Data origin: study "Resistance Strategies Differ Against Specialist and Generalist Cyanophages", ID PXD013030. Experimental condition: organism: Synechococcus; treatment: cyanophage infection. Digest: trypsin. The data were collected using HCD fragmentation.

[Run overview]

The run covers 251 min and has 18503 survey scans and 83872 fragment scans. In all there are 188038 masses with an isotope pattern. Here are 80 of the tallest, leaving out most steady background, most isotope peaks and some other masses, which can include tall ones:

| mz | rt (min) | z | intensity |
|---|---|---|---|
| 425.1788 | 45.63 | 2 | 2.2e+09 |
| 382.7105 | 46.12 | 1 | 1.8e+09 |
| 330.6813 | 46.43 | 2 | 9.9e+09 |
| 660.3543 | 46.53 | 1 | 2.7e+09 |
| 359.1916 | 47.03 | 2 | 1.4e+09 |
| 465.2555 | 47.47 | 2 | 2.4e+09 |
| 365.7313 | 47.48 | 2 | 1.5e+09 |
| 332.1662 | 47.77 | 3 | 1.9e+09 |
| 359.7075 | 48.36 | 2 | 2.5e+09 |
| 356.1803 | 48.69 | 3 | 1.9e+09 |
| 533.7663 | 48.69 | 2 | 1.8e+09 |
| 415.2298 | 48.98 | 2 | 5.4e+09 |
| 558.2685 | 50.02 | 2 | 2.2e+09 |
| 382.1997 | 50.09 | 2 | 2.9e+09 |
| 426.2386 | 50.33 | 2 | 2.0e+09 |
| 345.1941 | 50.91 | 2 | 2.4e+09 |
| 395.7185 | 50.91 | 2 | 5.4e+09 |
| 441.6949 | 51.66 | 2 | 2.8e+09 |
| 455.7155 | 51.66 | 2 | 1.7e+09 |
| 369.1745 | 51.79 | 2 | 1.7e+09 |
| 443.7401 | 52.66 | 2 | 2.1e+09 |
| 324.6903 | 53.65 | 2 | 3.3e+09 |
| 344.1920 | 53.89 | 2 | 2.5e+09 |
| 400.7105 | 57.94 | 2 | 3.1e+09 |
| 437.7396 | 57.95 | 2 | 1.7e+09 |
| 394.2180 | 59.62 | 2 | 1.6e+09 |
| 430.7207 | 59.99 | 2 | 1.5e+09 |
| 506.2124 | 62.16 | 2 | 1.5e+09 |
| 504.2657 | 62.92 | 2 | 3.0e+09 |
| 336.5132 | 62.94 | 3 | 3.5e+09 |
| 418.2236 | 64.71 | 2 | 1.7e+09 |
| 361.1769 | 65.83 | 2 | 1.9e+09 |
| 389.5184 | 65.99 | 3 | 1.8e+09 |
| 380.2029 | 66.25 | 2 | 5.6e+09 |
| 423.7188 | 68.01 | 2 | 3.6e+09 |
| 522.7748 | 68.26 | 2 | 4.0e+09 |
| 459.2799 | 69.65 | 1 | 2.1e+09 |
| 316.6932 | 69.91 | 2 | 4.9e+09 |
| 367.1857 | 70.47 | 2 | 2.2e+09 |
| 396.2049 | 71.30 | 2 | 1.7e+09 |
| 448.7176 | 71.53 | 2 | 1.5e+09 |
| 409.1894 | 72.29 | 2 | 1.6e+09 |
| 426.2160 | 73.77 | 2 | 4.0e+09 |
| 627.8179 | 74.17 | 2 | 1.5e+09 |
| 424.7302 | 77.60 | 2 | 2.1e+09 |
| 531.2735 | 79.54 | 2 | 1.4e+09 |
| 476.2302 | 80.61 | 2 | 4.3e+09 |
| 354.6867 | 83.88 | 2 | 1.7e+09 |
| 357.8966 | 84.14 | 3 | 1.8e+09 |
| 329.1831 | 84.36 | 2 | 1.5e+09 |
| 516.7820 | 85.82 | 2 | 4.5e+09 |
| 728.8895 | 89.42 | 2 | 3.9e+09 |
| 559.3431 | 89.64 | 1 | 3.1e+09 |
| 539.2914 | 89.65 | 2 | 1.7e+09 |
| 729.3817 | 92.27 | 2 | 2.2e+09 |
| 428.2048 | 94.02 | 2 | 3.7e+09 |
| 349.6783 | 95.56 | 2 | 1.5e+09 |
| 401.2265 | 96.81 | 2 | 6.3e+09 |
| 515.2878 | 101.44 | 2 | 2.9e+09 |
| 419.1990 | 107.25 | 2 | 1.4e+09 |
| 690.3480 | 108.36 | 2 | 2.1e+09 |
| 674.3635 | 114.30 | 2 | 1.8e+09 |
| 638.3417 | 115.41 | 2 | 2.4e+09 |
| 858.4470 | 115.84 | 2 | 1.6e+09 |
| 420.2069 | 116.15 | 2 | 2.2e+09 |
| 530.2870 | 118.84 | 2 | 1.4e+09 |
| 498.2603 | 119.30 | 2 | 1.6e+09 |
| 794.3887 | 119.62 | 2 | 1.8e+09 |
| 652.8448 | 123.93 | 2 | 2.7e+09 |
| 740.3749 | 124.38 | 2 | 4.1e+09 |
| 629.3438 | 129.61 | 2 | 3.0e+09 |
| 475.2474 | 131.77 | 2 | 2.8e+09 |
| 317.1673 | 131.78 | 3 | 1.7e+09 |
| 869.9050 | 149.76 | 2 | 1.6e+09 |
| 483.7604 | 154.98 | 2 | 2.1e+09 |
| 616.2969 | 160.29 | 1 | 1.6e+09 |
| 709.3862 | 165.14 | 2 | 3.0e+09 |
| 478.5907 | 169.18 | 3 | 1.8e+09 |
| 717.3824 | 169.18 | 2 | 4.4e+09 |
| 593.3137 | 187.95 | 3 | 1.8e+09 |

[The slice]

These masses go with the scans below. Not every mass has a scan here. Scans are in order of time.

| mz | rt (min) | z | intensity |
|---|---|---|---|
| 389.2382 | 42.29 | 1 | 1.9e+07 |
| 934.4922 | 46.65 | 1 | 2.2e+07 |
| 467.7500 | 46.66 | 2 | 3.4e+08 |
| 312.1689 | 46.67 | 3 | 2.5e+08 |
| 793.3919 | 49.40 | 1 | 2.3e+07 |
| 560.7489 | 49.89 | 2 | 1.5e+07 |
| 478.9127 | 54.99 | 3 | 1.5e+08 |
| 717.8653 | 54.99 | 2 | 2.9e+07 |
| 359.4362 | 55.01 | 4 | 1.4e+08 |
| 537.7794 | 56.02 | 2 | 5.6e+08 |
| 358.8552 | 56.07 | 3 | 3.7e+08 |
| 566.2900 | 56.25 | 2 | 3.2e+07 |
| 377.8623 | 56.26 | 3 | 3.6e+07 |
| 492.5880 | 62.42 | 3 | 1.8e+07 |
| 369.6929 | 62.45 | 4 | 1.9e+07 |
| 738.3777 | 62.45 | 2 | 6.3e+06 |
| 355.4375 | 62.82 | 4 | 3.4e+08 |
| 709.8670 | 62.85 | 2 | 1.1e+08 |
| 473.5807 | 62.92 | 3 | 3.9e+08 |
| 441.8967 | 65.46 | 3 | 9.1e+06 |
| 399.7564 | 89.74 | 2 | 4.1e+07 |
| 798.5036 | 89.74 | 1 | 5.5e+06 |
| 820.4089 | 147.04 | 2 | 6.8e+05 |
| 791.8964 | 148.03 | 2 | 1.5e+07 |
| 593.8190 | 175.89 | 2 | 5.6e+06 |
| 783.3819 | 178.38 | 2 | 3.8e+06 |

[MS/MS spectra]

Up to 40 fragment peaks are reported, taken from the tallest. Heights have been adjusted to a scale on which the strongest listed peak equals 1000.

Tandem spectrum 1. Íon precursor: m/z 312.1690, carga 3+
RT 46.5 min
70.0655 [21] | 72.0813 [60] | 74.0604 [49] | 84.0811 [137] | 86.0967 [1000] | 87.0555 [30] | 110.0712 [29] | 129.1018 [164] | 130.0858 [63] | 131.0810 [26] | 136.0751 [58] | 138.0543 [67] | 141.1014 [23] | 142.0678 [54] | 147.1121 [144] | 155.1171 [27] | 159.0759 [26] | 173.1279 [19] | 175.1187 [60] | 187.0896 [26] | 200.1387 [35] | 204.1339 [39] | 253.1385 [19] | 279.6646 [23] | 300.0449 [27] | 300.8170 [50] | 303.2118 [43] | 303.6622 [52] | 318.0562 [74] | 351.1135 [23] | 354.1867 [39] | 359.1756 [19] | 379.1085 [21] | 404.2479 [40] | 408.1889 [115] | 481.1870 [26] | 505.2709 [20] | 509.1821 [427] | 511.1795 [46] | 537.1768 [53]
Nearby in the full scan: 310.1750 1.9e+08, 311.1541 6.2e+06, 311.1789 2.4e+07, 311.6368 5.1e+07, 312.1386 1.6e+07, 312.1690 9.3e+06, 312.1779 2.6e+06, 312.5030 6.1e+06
Proposed sequence: NLTTSDKR
How sure: 99%
Also possible: nothing close
Identified fragments: imm L/I at 86.0967; imm K-17 at 84.0811; y1 at 175.1187; y5^2+ at 303.6622; imm T at 74.0604; y2 at 303.2118; y6^2+ at 354.1867; a2 at 200.1387; a1 at 87.0555; y4 at 505.2709; y4^2+ at 253.1385

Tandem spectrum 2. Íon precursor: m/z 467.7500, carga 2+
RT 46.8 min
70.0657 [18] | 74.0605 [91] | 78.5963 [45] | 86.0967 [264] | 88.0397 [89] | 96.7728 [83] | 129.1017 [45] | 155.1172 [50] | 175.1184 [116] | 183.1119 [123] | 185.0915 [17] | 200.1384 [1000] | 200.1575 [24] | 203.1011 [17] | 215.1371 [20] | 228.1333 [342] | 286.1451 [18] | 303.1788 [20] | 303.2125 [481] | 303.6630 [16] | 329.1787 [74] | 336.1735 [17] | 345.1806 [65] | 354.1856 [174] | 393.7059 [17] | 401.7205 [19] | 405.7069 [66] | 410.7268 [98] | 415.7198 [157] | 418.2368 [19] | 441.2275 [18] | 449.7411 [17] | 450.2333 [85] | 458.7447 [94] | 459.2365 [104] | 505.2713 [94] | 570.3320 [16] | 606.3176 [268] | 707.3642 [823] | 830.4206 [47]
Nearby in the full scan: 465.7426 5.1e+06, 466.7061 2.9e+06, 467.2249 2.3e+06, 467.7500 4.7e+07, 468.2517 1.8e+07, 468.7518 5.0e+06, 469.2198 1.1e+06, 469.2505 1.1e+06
The same neutral mass as scan 1, in a different charge state and at about the same time. Recurring here: scan 1's y1, y2, y4, y5^2+ and y6^2+.
Proposed sequence: NLTTSDKR
How sure: 99%
Also possible: nothing close
Identified fragments: a2 at 200.1384; y6 at 707.3642; y2 at 303.2125; b2 at 228.1333; y5 at 606.3176; imm L/I at 86.0967; y6^2+ at 354.1856; y1 at 175.1184; prec-17^2+ at 459.2365; y7^2+ at 410.7268; prec-18^2+ at 458.7447; y4 at 505.2713; imm T at 74.0605; imm D at 88.0397; b3 at 329.1787; y6-18^2+ at 345.1806; LT internal at 215.1371; y3 at 418.2368; y7-18^2+ at 401.7205; TT-18 internal at 185.0915; TT internal at 203.1011; y5^2+ at 303.6630

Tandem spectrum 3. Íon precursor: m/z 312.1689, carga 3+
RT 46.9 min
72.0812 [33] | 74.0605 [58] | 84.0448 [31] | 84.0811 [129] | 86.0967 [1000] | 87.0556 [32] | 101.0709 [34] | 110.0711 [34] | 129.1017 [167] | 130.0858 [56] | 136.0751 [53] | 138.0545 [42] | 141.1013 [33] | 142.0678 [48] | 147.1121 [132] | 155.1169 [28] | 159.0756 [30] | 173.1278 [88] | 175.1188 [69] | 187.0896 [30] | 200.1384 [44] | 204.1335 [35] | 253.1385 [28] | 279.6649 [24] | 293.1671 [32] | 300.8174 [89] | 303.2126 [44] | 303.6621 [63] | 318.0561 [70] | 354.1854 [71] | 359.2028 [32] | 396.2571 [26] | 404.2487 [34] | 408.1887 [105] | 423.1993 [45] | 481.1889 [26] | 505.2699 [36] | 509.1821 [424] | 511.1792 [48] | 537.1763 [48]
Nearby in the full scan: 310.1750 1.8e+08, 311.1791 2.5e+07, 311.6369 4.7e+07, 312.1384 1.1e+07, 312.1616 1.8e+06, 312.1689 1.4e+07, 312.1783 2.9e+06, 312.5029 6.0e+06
Same precursor as scan 1 and at about the same time. Shared peaks include that scan's y1, y2, y4, y4^2+, y5^2+ and y6^2+.
Proposed sequence: NLTTSDKR
How sure: 99%
Also possible: nothing close
Identified fragments: imm L/I at 86.0967; imm K-17 at 84.0811; y6^2+ at 354.1854; y1 at 175.1188; y5^2+ at 303.6621; imm T at 74.0605; a2 at 200.1384; y2 at 303.2126; y4 at 505.2699; a1 at 87.0556; y4^2+ at 253.1385

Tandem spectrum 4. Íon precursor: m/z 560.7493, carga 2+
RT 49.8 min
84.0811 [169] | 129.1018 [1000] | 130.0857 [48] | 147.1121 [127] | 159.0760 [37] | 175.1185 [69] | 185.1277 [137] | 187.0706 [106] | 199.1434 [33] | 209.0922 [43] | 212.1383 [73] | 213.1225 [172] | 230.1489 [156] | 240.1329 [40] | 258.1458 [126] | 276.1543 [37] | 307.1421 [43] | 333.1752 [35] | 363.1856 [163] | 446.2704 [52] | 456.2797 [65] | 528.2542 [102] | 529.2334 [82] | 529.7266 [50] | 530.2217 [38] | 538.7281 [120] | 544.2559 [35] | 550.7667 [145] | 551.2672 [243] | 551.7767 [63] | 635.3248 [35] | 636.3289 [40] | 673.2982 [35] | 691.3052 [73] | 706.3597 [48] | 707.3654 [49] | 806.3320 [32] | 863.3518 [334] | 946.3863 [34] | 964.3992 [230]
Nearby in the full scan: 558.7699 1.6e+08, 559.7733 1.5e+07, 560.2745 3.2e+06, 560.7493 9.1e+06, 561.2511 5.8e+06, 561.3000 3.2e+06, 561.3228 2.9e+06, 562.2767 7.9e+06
Proposed sequence: (+57.02)-VTGDEPGTC(+57.02)K
How sure: 80%
Also possible: nothing close
Identified fragments: a1 at 129.1018; y8 at 863.3518; y9 at 964.3992; imm K-17 at 84.0811; a2 at 230.1489; y1 at 147.1121; b2 at 258.1458; y6 at 691.3052; y1-17 at 130.0857; y2 at 307.1421; b2-18 at 240.1329; TG internal at 159.0760; y6-18 at 673.2982; y5-18 at 544.2559; y9-18 at 946.3863; y7 at 806.3320

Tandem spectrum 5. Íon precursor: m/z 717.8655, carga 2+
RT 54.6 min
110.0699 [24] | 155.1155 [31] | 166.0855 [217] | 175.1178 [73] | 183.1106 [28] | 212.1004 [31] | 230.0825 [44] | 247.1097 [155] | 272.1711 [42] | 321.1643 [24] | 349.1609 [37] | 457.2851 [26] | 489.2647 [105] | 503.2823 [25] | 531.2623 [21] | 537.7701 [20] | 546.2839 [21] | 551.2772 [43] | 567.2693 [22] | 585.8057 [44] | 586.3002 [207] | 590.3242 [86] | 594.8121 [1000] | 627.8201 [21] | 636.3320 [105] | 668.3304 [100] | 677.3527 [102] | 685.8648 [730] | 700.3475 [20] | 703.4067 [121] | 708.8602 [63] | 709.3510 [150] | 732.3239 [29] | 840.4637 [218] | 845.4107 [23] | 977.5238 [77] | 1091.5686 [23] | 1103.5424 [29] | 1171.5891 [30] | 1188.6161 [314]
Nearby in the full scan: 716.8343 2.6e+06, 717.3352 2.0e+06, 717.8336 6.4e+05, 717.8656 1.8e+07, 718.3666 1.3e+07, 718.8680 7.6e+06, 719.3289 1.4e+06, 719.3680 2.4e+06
Proposed sequence: VM(+15.99)PNHHLSQTVR
How sure: 99%
Also possible: nothing close
Identified fragments: y10^2+ at 594.8121; prec-64^2+ at 685.8648; y10 at 1188.6161; y7 at 840.4637; y10-17^2+ at 586.3002; b2 at 247.1097; prec-17^2+ at 709.3510; y6 at 703.4067; y8^2+ at 489.2647; y11-64^2+ at 636.3320; y11^2+ at 668.3304; y5 at 590.3242; y8 at 977.5238; y1 at 175.1178; prec-18^2+ at 708.8602; y10-18^2+ at 585.8057; PNH internal at 349.1609; PN internal at 212.1004; y10-17 at 1171.5891; b6 at 732.3239; b2-64 at 183.1106; imm H at 110.0699; b7 at 845.4107; y9 at 1091.5686; y9^2+ at 546.2839; b5-64 at 531.2623; y9-17^2+ at 537.7701

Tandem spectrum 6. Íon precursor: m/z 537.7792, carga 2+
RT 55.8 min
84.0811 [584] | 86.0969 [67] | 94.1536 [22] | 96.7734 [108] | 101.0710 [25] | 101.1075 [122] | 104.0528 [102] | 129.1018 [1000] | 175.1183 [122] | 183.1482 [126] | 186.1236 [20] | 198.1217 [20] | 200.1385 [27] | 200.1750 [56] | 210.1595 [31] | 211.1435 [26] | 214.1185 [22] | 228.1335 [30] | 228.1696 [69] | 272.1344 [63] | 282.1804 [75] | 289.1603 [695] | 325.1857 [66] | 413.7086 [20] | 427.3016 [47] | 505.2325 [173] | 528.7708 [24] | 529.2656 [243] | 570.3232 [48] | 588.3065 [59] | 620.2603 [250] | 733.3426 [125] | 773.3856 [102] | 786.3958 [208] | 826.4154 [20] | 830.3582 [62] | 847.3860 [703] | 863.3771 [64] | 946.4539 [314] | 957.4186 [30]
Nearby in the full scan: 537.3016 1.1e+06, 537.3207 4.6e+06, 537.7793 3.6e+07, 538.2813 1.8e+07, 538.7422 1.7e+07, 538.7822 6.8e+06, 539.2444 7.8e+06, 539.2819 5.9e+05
Proposed sequence: KVNIDTDNR
How sure: 99%
Also possible: nothing close
Identified fragments: y7 at 847.3860; y2 at 289.1603; imm K-17 at 84.0811; y8 at 946.4539; y5 at 620.2603; prec-17^2+ at 529.2656; b7 at 786.3958; y4 at 505.2325; y6 at 733.3426; y1 at 175.1183; a1 at 101.1075; b2 at 228.1696; imm L/I at 86.0969; b3-17 at 325.1857; y2-17 at 272.1344; y7-17 at 830.3582; a2 at 200.1750; b5 at 570.3232; b2-18 at 210.1595; NI internal at 228.1335; NI-28 internal at 200.1385; b2-17 at 211.1435; prec-18^2+ at 528.7708; VN internal at 214.1185; VN-28 internal at 186.1236

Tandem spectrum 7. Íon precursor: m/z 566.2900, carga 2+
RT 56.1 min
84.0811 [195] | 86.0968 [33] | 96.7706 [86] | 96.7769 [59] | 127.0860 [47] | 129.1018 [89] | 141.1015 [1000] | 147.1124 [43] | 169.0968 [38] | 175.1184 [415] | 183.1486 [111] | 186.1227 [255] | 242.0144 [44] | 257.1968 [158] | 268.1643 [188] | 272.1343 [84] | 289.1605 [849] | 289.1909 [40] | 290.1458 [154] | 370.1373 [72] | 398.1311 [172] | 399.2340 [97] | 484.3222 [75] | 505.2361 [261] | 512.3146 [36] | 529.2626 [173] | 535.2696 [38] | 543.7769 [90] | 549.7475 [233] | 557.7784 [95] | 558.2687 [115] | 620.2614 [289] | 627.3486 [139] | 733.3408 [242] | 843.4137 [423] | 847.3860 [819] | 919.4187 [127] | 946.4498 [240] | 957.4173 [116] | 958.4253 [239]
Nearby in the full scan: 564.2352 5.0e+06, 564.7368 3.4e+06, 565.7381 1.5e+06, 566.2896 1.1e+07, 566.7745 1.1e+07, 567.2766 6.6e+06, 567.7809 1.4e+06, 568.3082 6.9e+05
Proposed sequence: (+57.02)-KVNIDTDNR
How sure: 45%
Also possible: K(+57.02)VNIDTDNR 45%
Identified fragments for the leading candidate: y2 at 289.1605; y7 at 847.3860; b7 at 843.4137; y1 at 175.1184; y5 at 620.2614; y4 at 505.2361; b1 at 186.1227; y6 at 733.3408; y8 at 946.4498; imm K-17 at 84.0811; b2-17 at 268.1643; a2 at 257.1968; b5 at 627.3486; b3 at 399.2340; prec-17^2+ at 557.7784; y2-17 at 272.1343; a4 at 484.3222; b4 at 512.3146; imm L/I at 86.0968

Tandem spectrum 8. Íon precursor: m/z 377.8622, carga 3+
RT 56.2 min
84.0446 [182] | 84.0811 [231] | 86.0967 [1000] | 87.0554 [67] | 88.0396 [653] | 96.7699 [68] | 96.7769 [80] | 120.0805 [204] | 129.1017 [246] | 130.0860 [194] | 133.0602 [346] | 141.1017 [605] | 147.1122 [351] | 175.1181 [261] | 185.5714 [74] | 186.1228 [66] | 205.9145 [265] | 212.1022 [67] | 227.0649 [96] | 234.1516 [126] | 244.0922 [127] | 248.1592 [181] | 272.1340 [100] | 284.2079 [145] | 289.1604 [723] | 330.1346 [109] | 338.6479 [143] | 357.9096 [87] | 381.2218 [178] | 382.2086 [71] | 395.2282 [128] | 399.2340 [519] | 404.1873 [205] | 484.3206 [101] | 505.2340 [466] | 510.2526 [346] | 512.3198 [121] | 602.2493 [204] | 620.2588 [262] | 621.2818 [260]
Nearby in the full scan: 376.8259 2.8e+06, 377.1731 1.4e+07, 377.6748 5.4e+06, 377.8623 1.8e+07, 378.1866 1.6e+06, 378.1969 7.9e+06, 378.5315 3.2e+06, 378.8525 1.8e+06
Relative to scan 6, this peptide measures about 57.02 Da heavier. Recurring here: scan 6's y1, y2, y4 and y5.
Proposed sequence: (+57.02)-KVNIDTDNR
How sure: 70%
Also possible: K(+57.02)VNIDTDNR 15%
Identified fragments for the leading candidate: imm L/I at 86.0967; y2 at 289.1604; imm D at 88.0396; b3 at 399.2340; y4 at 505.2340; y5 at 620.2588; y1 at 175.1181; imm K-17 at 84.0811; y3 at 404.1873; y5-18 at 602.2493; b3-18 at 381.2218; b4 at 512.3198; a4 at 484.3206; y2-17 at 272.1340; b3-17 at 382.2086; imm N at 87.0554; b1 at 186.1228

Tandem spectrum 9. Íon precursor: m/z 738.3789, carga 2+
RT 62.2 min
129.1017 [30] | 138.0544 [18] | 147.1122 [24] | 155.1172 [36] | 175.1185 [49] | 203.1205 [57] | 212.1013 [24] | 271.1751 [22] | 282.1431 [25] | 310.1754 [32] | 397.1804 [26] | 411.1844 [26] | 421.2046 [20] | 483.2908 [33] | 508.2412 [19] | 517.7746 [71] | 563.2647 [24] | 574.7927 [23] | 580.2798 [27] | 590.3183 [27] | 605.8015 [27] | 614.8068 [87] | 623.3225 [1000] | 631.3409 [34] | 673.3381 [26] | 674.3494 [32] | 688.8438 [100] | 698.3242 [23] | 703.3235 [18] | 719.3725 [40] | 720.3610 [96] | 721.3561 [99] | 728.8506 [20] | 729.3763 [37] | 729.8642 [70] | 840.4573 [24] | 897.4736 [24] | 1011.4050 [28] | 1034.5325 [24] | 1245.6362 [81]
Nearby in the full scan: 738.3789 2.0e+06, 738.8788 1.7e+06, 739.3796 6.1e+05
Proposed sequence: VMPNH(+57.02)HLSQTVR
How sure: 50%
Also possible: VMPNHH(+57.02)LSQTVR 25%
Identified fragments for the leading candidate: y10^2+ at 623.3225; y11^2+ at 688.8438; y10-17^2+ at 614.8068; y10 at 1245.6362; y8^2+ at 517.7746; prec-17^2+ at 729.8642; a2 at 203.1205; y1 at 175.1185; prec-18^2+ at 729.3763; y5 at 590.3183; PN internal at 212.1013; y8 at 1034.5325; y7 at 840.4573; y9^2+ at 574.7927

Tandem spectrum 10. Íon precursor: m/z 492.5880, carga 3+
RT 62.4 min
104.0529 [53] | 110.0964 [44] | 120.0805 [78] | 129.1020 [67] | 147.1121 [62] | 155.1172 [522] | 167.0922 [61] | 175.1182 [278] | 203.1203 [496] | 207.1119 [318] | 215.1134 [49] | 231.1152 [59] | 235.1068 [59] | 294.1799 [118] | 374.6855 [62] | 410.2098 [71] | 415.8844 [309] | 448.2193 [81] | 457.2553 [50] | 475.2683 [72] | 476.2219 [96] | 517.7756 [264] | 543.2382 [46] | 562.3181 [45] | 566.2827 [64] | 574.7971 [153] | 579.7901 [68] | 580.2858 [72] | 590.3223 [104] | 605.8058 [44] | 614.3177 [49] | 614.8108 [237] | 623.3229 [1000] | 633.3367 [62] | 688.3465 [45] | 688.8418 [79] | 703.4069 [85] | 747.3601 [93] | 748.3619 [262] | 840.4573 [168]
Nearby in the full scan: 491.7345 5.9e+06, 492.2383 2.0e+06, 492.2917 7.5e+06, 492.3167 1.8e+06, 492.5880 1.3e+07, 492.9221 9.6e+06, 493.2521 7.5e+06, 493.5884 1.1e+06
Compared with scan 5, this peptide measures about 41.03 Da heavier. The peaks in common include scan 5's y1, y5, y6 and y7. Moved by the same mass, divided by the ion's charge: that scan's y11^2+ to 688.8418.
Proposed sequence: VMPNH(+57.02)HLSQTVR
How sure: 85%
Also possible: nothing close
Identified fragments: y10^2+ at 623.3229; a2 at 203.1203; y10^3+ at 415.8844; y1 at 175.1182; y8^2+ at 517.7756; y10-17^2+ at 614.8108; y7 at 840.4573; y9^2+ at 574.7971; y5 at 590.3223; y6 at 703.4069; y11^2+ at 688.8418; y9-17^2+ at 566.2827; b2 at 231.1152; imm M at 104.0529; y10-18^2+ at 614.3177; PNH(+57.02)H internal at 543.2382

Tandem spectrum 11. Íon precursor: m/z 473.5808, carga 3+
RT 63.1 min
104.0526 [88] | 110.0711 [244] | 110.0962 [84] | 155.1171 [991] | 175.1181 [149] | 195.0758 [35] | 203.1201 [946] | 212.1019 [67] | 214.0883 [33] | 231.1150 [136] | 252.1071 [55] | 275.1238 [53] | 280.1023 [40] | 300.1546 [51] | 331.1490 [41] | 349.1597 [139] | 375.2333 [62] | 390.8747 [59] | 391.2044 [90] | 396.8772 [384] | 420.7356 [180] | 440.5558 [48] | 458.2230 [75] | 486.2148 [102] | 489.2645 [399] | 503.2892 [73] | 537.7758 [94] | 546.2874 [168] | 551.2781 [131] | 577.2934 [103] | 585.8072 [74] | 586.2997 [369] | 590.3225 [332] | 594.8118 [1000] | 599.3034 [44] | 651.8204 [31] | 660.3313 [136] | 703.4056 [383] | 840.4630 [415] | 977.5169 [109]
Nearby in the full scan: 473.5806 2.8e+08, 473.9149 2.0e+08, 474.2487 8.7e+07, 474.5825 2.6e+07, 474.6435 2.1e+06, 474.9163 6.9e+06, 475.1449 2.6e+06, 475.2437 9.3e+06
Relative to scan 10, the neutral mass is about 57.02 Da lighter. Shared peaks include that scan's b2, y1, y5, y6 and y7. Shifted by that mass, divided by the ion's charge: that scan's y8^2+ to 489.2645, y9^2+ to 546.2874, y10^2+ to 594.8118, y10^3+ to 396.8772, y11^2+ to 660.3313.
Proposed sequence: VMPNHHLSQTVR
How sure: 99%
Also possible: nothing close
Identified fragments: y10^2+ at 594.8118; a2 at 203.1201; y7 at 840.4630; y8^2+ at 489.2645; y10^3+ at 396.8772; y6 at 703.4056; y10-17^2+ at 586.2997; y5 at 590.3225; imm H at 110.0711; y7^2+ at 420.7356; y9^2+ at 546.2874; y1 at 175.1181; PNH internal at 349.1597; b2 at 231.1150; y11^2+ at 660.3313; y8 at 977.5169; PNHH internal at 486.2148; y9-17^2+ at 537.7758; imm M at 104.0526; y10-18^2+ at 585.8072; y4 at 503.2892; PN internal at 212.1019; y3 at 375.2333; NH internal at 252.1071; HH internal at 275.1238; y11^3+ at 440.5558; PNHHL internal at 599.3034; y11-17^2+ at 651.8204

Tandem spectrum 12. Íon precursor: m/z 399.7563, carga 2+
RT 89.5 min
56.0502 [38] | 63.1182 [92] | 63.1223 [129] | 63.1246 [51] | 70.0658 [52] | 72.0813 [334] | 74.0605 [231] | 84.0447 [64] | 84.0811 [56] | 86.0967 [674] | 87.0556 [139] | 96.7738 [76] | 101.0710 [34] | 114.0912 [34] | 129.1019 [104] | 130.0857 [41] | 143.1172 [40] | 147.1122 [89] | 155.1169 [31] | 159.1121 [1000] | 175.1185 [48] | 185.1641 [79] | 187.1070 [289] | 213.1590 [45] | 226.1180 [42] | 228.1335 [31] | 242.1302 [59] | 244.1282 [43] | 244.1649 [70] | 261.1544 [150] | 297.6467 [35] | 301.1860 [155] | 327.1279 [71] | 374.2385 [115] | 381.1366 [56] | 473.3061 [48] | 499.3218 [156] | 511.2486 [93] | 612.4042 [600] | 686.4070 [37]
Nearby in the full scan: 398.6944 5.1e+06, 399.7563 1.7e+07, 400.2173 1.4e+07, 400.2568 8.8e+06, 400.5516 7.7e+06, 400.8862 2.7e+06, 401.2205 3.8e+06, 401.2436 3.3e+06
Proposed sequence: SVIVVGPK
How sure: 99%
Also possible: nothing close
Identified fragments: a2 at 159.1121; imm L/I at 86.0967; y6 at 612.4042; imm V at 72.0813; b2 at 187.1070; y5 at 499.3218; y3 at 301.1860; y1-18 at 129.1019; y1 at 147.1122; VI-28 internal at 185.1641; y2 at 244.1649; imm K-17 at 84.0811; imm P at 70.0658; VI internal at 213.1590; y1-17 at 130.0857

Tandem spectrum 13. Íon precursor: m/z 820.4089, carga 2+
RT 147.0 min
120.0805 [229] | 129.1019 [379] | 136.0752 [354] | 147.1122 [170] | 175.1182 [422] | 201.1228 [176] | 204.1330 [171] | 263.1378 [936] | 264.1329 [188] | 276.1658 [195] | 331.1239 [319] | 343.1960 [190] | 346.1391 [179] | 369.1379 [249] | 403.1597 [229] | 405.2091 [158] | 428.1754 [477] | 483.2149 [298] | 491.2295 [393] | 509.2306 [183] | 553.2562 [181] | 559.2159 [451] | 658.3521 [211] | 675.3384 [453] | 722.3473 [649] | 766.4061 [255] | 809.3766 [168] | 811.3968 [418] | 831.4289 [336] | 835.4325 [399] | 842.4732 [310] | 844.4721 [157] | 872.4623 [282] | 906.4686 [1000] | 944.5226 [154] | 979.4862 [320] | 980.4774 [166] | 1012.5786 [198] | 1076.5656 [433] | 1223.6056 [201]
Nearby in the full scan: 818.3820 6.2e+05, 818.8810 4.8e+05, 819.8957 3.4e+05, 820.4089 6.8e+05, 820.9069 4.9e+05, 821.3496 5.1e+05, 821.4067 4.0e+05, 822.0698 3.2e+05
Proposed sequence: QYAGLQGLNAAYAD(+57.02)K
How sure: 35%
Also possible: nothing close
Identified fragments: prec-18^2+ at 811.3968; y1-18 at 129.1019; imm Y at 136.0752; b8 at 831.4289; y9 at 979.4862; b4-17 at 403.1597; a2 at 264.1329; y4 at 553.2562; b3-17 at 346.1391; y1 at 147.1122; y7 at 809.3766; YAGL internal at 405.2091

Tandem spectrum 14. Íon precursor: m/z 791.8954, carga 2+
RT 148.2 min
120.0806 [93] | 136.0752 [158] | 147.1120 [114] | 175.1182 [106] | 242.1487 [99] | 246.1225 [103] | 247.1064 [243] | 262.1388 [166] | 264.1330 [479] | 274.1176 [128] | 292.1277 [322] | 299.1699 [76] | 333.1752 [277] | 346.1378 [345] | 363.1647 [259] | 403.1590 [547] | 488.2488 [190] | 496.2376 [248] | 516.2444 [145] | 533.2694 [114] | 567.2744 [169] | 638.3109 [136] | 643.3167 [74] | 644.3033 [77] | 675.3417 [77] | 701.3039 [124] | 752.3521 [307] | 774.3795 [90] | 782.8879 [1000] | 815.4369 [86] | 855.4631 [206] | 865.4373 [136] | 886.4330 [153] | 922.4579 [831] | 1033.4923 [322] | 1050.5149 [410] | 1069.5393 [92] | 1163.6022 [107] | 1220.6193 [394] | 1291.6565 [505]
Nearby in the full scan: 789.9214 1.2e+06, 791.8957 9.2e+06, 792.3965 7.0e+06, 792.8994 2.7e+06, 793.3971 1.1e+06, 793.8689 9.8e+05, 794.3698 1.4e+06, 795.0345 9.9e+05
Proposed sequence: QYAGLQGLNAAYADK
How sure: 99%
Also possible: nothing close
Identified fragments: prec-18^2+ at 782.8879; y9 at 922.4579; b4-17 at 403.1590; y13 at 1291.6565; a2 at 264.1330; y10 at 1050.5149; y12 at 1220.6193; b3-17 at 346.1378; y10-17 at 1033.4923; b2 at 292.1277; y7 at 752.3521; y3 at 333.1752; b3 at 363.1647; y4 at 496.2376; y5 at 567.2744; y2 at 262.1388; imm Y at 136.0752; b5-17 at 516.2444; y8 at 865.4373; y6 at 638.3109; b2-18 at 274.1176; b5 at 533.2694; y1 at 147.1120; y11 at 1163.6022; LQ internal at 242.1487; b11-18 at 1069.5393; b6-17 at 644.3033; GLQ internal at 299.1699; b6-18 at 643.3167

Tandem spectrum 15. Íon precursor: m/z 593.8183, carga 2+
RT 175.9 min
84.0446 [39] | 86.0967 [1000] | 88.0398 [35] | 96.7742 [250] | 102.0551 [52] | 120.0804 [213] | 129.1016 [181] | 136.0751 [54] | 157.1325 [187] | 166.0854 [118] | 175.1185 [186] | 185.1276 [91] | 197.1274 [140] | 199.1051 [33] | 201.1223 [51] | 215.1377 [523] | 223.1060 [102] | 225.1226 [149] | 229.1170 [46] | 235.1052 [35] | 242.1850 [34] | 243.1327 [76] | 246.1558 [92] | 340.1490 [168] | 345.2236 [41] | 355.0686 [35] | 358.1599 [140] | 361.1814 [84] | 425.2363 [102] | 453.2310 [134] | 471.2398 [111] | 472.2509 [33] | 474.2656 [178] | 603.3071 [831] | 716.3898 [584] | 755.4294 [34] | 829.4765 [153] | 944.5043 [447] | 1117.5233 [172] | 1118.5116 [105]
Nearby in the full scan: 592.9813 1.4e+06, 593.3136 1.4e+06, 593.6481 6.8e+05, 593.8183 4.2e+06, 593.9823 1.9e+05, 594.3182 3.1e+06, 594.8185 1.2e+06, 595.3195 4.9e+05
Proposed sequence: EIDLIEEVAR
How sure: 99%
Also possible: nothing close
Identified fragments: imm L/I at 86.0967; y5 at 603.3071; y6 at 716.3898; a2 at 215.1377; y8 at 944.5043; y1 at 175.1185; y4 at 474.2656; b3-18 at 340.1490; y7 at 829.4765; b2-18 at 225.1226; b3 at 358.1599; b4-18 at 453.2310; b4 at 471.2398; y2 at 246.1558; b2 at 243.1327; a1 at 102.0551; ID-28 internal at 201.1223; ID internal at 229.1170; y3 at 345.2236; imm E-18 at 84.0446; imm D at 88.0398

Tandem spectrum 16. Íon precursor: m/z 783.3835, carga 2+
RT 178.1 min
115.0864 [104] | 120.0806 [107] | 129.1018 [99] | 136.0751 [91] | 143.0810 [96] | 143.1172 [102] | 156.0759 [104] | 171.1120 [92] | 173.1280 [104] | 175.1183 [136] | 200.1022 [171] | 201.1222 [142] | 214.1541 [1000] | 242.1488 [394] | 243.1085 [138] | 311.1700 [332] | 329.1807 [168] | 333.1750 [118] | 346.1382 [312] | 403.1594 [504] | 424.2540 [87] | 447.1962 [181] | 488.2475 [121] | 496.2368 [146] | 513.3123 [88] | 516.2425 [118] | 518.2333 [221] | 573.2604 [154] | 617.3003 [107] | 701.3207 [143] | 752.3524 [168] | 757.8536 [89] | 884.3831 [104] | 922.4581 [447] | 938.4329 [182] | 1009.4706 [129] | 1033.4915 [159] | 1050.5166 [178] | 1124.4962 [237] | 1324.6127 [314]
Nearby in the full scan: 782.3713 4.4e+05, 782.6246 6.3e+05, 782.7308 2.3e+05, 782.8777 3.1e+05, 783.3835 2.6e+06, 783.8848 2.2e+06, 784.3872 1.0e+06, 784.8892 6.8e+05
Against scan 14, this peptide measures about 17.02 Da lighter. Recurring here: scan 14's y3, y4, y7, y9 and y10. Shifted by that mass: that scan's b3 to 346.1382, b5 to 516.2425.
Proposed sequence: (-17.03)-QYAGLQGLNAAYADK
How sure: 99%
Also possible: nothing close
Identified fragments: b4 at 403.1594; y9 at 922.4581; AGL internal at 242.1488; b3 at 346.1382; y10 at 1050.5166; y7 at 752.3524; y10-17 at 1033.4915; y4 at 496.2368; b7 at 701.3207; a5 at 488.2475; y3 at 333.1750; b5 at 516.2425; y1-18 at 129.1018; imm Y at 136.0751

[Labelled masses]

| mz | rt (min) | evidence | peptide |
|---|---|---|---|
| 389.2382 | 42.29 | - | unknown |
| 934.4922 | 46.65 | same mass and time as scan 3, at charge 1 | NLTTSDKR |
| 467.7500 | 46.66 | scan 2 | NLTTSDKR |
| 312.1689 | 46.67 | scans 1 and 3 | NLTTSDKR |
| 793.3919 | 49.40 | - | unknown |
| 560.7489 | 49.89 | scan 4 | (+57.02)-VTGDEPGTC(+57.02)K (uncertain) |
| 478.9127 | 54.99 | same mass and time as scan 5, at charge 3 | VM(+15.99)PNHHLSQTVR |
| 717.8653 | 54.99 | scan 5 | VM(+15.99)PNHHLSQTVR |
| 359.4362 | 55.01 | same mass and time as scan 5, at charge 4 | VM(+15.99)PNHHLSQTVR |
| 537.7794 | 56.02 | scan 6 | KVNIDTDNR |
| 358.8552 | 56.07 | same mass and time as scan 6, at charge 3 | KVNIDTDNR |
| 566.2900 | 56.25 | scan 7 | (+57.02)-KVNIDTDNR (site uncertain) |
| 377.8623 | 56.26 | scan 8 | (+57.02)-KVNIDTDNR (site uncertain) |
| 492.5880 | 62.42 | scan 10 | VMPNH(+57.02)HLSQTVR |
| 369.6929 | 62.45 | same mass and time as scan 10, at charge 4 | VMPNH(+57.02)HLSQTVR |
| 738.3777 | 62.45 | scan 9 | VMPNH(+57.02)HLSQTVR (only a guess) |
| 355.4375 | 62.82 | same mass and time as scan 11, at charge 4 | VMPNHHLSQTVR |
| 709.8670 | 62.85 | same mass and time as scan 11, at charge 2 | VMPNHHLSQTVR |
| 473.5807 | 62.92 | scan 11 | VMPNHHLSQTVR |
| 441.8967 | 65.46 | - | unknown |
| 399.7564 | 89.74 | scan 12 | SVIVVGPK |
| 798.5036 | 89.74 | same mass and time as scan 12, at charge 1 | SVIVVGPK |
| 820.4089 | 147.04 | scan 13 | QYAGLQGLNAAYAD(+57.02)K (only a guess) |
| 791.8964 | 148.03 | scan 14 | QYAGLQGLNAAYADK |
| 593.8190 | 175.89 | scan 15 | EIDLIEEVAR |
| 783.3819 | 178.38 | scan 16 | (-17.03)-QYAGLQGLNAAYADK |